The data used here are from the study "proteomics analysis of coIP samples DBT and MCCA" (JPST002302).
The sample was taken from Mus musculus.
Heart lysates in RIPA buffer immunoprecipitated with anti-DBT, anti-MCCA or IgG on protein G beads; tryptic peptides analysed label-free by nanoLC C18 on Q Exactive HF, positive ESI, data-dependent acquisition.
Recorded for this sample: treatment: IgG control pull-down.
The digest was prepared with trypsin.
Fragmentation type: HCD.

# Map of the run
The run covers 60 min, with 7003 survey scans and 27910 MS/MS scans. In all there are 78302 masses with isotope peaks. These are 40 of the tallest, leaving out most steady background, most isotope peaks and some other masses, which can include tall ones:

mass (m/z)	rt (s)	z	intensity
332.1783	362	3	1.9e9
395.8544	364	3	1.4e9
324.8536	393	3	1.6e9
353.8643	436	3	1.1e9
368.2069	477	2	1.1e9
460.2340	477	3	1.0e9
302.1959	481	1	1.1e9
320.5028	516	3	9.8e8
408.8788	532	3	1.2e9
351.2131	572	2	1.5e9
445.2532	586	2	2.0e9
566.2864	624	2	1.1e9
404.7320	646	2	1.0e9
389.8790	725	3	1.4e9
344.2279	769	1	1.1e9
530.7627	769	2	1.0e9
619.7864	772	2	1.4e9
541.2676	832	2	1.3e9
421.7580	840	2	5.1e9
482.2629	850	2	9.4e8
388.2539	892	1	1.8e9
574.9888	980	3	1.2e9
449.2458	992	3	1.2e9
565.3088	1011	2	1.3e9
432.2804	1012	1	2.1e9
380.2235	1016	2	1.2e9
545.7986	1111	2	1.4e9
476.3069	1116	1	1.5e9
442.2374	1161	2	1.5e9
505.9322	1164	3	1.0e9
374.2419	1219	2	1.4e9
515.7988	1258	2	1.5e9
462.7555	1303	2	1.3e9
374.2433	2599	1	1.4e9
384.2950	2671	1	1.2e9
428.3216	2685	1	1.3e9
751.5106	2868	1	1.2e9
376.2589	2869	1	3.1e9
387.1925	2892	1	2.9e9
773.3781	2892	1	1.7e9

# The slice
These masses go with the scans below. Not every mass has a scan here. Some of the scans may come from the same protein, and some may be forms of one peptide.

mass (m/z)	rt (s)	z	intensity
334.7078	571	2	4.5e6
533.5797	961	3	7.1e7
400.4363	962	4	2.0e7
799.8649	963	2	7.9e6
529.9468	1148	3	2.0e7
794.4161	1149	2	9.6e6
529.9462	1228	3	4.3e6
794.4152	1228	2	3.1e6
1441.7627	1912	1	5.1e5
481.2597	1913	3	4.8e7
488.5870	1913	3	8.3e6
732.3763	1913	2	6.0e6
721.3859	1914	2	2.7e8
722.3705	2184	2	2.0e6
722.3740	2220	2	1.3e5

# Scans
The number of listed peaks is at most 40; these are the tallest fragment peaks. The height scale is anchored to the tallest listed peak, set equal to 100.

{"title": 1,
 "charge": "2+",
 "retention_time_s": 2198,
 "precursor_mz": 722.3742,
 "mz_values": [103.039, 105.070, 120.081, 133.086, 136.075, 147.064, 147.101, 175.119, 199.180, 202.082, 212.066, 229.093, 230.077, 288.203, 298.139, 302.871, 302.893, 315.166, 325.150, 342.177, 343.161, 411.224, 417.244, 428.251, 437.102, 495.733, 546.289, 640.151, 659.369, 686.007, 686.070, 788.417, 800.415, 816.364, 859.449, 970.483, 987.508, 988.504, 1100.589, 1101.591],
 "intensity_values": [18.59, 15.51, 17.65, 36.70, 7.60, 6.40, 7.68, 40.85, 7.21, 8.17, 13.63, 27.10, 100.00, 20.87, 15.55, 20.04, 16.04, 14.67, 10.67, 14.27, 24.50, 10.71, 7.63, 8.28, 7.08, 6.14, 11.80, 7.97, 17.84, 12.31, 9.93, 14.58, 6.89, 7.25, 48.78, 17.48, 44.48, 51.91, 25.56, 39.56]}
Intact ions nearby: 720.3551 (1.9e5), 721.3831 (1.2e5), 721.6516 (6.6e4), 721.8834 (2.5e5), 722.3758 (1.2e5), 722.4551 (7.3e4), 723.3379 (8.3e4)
Best match: N(+0.98)NLLQAELEELR with an M+1 precursor
How sure: weak
Also possible: NN(+0.98)LLQ(+0.98)AELEELR - very weak; NNLLQ(+0.98)AELEELR with an M+1 precursor - very weak; N(+0.98)NLLQ(+0.98)AELEELR - very weak
Source protein: Myosin-6 (Myh6, Q02566) (or a close relative)
Marked peaks (top candidate):
* 175.12 = y1
* 202.08 = a2
* 212.07 = b2-H2O
* 230.08 = b2
* 288.20 = y2
* 315.17 = a3
* 325.15 = b3-H2O
* 343.16 = b3
* 417.24 = y3
* 546.29 = y4
* 659.37 = y5
* 788.42 = y6
* 859.45 = y7
* 970.48 = y8-NH3
* 987.51 = y8
* 988.50 = y8 13C
* 1100.59 = y9
* 1101.59 = y9 13C

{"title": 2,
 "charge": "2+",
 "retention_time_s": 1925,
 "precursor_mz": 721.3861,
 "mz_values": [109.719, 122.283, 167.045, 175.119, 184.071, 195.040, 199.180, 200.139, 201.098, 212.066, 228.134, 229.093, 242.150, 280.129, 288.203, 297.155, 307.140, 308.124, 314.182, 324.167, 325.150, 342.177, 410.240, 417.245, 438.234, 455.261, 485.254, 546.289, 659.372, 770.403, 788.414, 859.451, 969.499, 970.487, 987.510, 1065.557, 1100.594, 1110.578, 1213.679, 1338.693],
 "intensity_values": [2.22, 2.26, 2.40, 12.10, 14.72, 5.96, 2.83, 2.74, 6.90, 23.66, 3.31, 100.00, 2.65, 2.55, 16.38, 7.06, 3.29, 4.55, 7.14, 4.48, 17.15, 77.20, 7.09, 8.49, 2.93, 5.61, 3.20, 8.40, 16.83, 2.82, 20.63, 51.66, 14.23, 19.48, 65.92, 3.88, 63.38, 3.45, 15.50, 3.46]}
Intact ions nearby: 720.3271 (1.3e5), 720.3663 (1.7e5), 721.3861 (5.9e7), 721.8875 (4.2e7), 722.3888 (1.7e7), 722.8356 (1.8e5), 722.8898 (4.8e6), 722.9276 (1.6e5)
Best match: NNLLQAELEELR
How sure: very strong
Source protein: Myosin-6 (Myh6, Q02566) (or a close relative)
Marked peaks:
* 175.12 = y1
* 200.14 = int NL-CO
* 201.10 = a2
* 212.07 = b2-NH3
* 228.13 = int NL
* 229.09 = b2
* 242.15 = int LQ
* 288.20 = y2
* 314.18 = a3
* 324.17 = b3-H2O
* 325.15 = b3-NH3
* 342.18 = b3
* 417.25 = y3
* 438.23 = b4-NH3
* 455.26 = b4
* 485.25 = y8-H2O++
* 546.29 = y4
* 659.37 = y5
* 770.40 = y6-H2O
* 788.41 = y6
* 859.45 = y7
* 969.50 = y8-H2O
* 970.49 = y8-NH3
* 987.51 = y8
* 1100.59 = y9
* 1213.68 = y10

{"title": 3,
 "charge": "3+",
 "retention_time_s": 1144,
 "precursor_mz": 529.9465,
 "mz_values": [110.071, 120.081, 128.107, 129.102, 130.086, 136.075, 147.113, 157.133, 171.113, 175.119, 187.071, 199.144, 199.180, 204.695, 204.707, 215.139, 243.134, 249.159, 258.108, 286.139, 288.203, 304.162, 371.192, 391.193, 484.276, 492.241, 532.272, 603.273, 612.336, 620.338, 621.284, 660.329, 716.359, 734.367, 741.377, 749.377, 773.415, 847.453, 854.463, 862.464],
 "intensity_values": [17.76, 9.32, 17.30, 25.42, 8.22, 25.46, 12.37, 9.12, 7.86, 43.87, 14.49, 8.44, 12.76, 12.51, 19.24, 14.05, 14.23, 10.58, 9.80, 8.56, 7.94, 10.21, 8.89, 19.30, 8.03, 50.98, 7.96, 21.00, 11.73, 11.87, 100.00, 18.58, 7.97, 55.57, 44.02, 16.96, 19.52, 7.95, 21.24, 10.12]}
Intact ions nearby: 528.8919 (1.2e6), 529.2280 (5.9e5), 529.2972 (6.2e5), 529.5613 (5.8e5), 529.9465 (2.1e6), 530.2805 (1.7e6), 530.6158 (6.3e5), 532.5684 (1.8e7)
Best match: (+42.01)-KLAEQELIETSER
How sure: strong
Also possible: K(+42.01)LAEQELIETSER - very weak
Same sequence; the site is what is uncertain.
Source protein: Myosin-6 (Myh6, Q02566) (or a close relative)
Marked peaks (top candidate):
* 171.11 = b1
* 175.12 = y1
* 215.14 = int EL-CO
* 243.13 = int EL
* 258.11 = int EQ
* 304.16 = y2
* 371.19 = b6++
* 391.19 = y3
* 484.28 = b4
* 492.24 = y4
* 603.27 = y5-H2O
* 612.34 = b5
* 621.28 = y5
* 716.36 = y6-H2O
* 734.37 = y6
* 741.38 = b6
* 847.45 = y7
* 854.46 = b7

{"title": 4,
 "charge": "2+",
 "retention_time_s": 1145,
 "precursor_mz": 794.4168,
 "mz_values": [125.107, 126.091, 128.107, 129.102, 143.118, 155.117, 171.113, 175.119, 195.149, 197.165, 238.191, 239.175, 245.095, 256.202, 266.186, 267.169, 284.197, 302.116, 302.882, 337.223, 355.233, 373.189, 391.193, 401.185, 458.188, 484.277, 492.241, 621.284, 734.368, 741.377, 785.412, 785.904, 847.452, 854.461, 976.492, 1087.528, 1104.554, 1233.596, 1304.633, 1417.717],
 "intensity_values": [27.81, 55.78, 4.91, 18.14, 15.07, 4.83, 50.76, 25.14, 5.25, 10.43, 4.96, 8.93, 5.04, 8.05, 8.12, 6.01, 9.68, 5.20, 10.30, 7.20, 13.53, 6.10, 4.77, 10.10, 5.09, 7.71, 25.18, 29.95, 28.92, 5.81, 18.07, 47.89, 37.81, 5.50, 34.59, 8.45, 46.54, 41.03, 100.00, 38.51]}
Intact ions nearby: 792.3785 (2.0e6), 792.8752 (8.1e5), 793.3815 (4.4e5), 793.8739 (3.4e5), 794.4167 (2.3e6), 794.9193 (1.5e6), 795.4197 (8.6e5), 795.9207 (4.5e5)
Same neutral mass as scan 3, at another charge and at about the same time. Shared peaks include scan 3's b6, b7, y1, y3, y4, y5, y6 and y7.
Best match: (+42.01)-KLAEQELIETSER
How sure: very strong
Source protein: Myosin-6 (Myh6, Q02566) (or a close relative)
Marked peaks:
* 143.12 = a1
* 171.11 = b1
* 175.12 = y1
* 256.20 = a2
* 266.19 = b2-H2O
* 267.17 = b2-NH3
* 284.20 = b2
* 337.22 = b3-H2O
* 355.23 = b3
* 391.19 = y3
* 458.19 = int AEQE
* 484.28 = b4
* 492.24 = y4
* 621.28 = y5
* 734.37 = y6
* 741.38 = b6
* 785.41 = prec-H2O++
* 785.90 = prec-NH3++
* 847.45 = y7
* 854.46 = b7
* 976.49 = y8
* 1087.53 = y9-NH3
* 1104.55 = y9
* 1233.60 = y10
* 1304.63 = y11
* 1417.72 = y12

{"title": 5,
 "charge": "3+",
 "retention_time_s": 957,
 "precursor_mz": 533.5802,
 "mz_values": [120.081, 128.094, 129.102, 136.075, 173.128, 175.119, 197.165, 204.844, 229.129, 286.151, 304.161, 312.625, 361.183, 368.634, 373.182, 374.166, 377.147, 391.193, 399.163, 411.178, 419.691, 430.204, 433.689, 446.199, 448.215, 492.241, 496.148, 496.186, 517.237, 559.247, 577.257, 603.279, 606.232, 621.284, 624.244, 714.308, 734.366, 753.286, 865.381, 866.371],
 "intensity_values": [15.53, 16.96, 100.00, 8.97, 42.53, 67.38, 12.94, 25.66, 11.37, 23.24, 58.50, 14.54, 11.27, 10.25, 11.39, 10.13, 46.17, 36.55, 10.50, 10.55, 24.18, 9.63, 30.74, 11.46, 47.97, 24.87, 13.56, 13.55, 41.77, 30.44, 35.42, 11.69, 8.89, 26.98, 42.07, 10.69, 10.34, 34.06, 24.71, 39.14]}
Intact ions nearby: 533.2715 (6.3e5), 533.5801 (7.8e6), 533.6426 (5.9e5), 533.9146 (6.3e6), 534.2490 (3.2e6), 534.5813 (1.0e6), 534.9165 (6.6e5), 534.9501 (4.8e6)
Against scan 4, the neutral mass is about 10.90 Da heavier. Shared peaks include that scan's y1, y3, y4, y5 and y6.
Best match: KLAEQELIETSER with an iron(III) ion in place of three protons (+52.911 Da); the site is not settled
How sure: strong
Source protein: Myosin-6 (Myh6, Q02566) (or a close relative)
Marked peaks:
* 175.12 = y1
* 286.15 = y2-H2O
* 304.16 = y2
* 373.18 = y3-H2O
* 374.17 = y3-NH3
* 391.19 = y3
* 492.24 = y4
* 621.28 = y5
* 734.37 = y6

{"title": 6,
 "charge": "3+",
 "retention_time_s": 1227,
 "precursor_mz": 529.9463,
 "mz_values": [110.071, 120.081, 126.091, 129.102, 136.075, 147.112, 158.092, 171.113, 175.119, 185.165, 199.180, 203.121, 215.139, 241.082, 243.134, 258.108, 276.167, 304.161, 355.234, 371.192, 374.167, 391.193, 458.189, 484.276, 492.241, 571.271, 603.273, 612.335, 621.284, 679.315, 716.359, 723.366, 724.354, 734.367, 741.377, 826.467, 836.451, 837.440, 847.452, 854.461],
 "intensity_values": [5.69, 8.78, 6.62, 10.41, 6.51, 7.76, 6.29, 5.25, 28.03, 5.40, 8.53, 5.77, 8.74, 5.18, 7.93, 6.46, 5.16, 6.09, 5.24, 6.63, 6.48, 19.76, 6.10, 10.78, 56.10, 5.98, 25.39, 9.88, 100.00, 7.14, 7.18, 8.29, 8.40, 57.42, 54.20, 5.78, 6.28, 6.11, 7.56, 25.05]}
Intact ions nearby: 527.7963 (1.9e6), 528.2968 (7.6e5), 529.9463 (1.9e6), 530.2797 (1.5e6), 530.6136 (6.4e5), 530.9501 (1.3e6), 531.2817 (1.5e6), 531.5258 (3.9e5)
Same precursor as scan 3. Shared peaks include that scan's b7, y1, y2, y3, y4, y5, y6 and y7.
Best match: (+42.01)-KLAEQELIETSER
How sure: very strong
Source protein: Myosin-6 (Myh6, Q02566) (or a close relative)
Marked peaks:
* 158.09 = y1-NH3
* 171.11 = b1
* 175.12 = y1
* 215.14 = int EL-CO
* 243.13 = int EL
* 258.11 = int EQ
* 304.16 = y2
* 355.23 = b3
* 371.19 = b6++
* 374.17 = y3-NH3
* 391.19 = y3
* 458.19 = int AEQE
* 484.28 = b4
* 492.24 = y4
* 603.27 = y5-H2O
* 612.34 = b5
* 621.28 = y5
* 716.36 = y6-H2O
* 723.37 = b6-H2O
* 724.35 = b6-NH3
* 734.37 = y6
* 741.38 = b6
* 826.47 = a7
* 836.45 = b7-H2O
* 837.44 = b7-NH3
* 847.45 = y7
* 854.46 = b7

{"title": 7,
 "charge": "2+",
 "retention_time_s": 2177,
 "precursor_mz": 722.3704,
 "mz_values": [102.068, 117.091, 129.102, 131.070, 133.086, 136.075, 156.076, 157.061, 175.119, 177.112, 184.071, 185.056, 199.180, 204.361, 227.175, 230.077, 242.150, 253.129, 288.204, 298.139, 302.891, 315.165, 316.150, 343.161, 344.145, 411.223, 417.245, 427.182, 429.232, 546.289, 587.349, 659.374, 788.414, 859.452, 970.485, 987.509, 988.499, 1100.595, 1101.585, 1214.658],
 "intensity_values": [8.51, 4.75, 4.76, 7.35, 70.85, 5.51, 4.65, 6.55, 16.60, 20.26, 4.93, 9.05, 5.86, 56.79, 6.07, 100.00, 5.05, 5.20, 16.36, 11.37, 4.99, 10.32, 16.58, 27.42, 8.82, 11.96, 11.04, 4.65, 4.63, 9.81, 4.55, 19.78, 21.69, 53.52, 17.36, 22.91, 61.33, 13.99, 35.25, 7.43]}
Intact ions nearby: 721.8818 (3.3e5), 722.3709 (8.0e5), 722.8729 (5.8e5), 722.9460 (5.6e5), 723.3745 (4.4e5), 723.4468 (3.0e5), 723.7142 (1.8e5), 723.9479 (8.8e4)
Against scan 2, the neutral mass is about 1.97 Da heavier. The peaks in common include scan 2's y1, y2, y3, y4, y5, y6 and y7.
Best match: NN(+0.98)LLQ(+0.98)AELEELR
How sure: weak
Also possible: N(+0.98)NLLQ(+0.98)AELEELR - weak
Same sequence; the site is what is uncertain.
Source protein: Myosin-6 (Myh6, Q02566) (or a close relative)
Marked peaks (top candidate):
* 175.12 = y1
* 199.18 = int LL-CO
* 227.18 = int LL
* 230.08 = b2
* 288.20 = y2
* 315.17 = a3
* 343.16 = b3
* 417.25 = y3
* 546.29 = y4
* 659.37 = y5
* 788.41 = y6
* 859.45 = y7
* 970.49 = y8-H2O
* 988.50 = y8
* 1101.59 = y9
* 1214.66 = y10

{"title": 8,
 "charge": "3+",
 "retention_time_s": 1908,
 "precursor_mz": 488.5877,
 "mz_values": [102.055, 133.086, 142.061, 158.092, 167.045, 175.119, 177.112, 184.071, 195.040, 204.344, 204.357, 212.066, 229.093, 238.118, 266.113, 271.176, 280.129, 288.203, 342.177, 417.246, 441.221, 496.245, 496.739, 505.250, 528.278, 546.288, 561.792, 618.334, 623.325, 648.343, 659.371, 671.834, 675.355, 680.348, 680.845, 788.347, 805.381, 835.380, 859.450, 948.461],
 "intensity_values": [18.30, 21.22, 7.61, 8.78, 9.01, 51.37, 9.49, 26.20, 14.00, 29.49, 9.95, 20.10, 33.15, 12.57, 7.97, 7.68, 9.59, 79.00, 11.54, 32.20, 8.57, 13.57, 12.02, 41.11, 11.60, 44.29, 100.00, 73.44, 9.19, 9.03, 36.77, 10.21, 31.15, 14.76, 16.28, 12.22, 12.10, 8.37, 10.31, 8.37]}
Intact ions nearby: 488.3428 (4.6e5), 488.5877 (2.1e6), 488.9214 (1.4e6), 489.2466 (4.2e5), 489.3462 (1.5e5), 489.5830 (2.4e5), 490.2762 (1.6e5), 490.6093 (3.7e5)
Relative to scan 2, the neutral mass is about 21.98 Da heavier. The peaks in common include scan 2's b2, b3, y1, y2, y3, y4 and y5.
Best match: NNLLQAELEELR and a sodium ion in place of a proton (+21.982 Da), position not fixed by the fragments
How sure: strong
Source protein: Myosin-6 (Myh6, Q02566) (or a close relative)
Marked peaks:
* 102.06 = Imm-E
* 158.09 = y1-NH3
* 175.12 = y1
* 212.07 = b2-NH3
* 229.09 = b2
* 271.18 = y2-NH3
* 288.20 = y2
* 342.18 = b3
* 417.25 = y3
* 441.22 = y7++
* 496.25 = y8-H2O++
* 496.74 = y8-NH3++
* 505.25 = y8++
* 528.28 = y4-H2O
* 546.29 = y4
* 561.79 = y9++
* 618.33 = y10++
* 659.37 = y5
* 675.36 = y11++
* 788.35 = b7-NH3
* 805.38 = b7

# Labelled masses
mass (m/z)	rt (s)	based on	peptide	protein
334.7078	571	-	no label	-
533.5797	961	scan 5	KLAEQELIETSER with an iron(III) ion in place of three protons (+52.911 Da) (unlocalised)	Myh6 (or a close relative)
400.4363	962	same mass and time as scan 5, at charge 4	KLAEQELIETSER with an iron(III) ion in place of three protons (+52.911 Da) (unlocalised)	Myh6 (or a close relative)
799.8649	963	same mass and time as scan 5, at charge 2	KLAEQELIETSER plus an iron(III) ion in place of three protons (+52.911 Da), site not determined	Myh6 (or a close relative)
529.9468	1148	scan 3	(+42.01)-KLAEQELIETSER (site uncertain)	Myh6 (or a close relative)
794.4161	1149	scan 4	(+42.01)-KLAEQELIETSER	Myh6 (or a close relative)
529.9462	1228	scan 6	(+42.01)-KLAEQELIETSER	Myh6 (or a close relative)
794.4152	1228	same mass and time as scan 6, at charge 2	(+42.01)-KLAEQELIETSER	Myh6 (or a close relative)
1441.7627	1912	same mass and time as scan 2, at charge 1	NNLLQAELEELR	Myh6 (or a close relative)
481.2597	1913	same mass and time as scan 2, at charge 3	NNLLQAELEELR	Myh6 (or a close relative)
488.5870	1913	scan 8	NNLLQAELEELR plus a sodium ion in place of a proton (+21.982 Da), site not determined	Myh6 (or a close relative)
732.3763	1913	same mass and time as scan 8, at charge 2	NNLLQAELEELR, carrying a sodium ion in place of a proton (+21.982 Da) at an undetermined site	Myh6 (or a close relative)
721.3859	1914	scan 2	NNLLQAELEELR	Myh6 (or a close relative)
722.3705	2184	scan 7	NN(+0.98)LLQ(+0.98)AELEELR (site uncertain)	Myh6 (or a close relative)
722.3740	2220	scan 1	N(+0.98)NLLQAELEELR with an M+1 precursor (modification uncertain)	Myh6 (or a close relative)

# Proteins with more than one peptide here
- Scans 1, 2, 3, 4, 5, 6, 7 and 8: 2 peptides of Myosin-6 (Myh6, Q02566). These scans cover residues 1680-1691 and 1702-1714 of its 1938 residues. Each could also come from a close relative.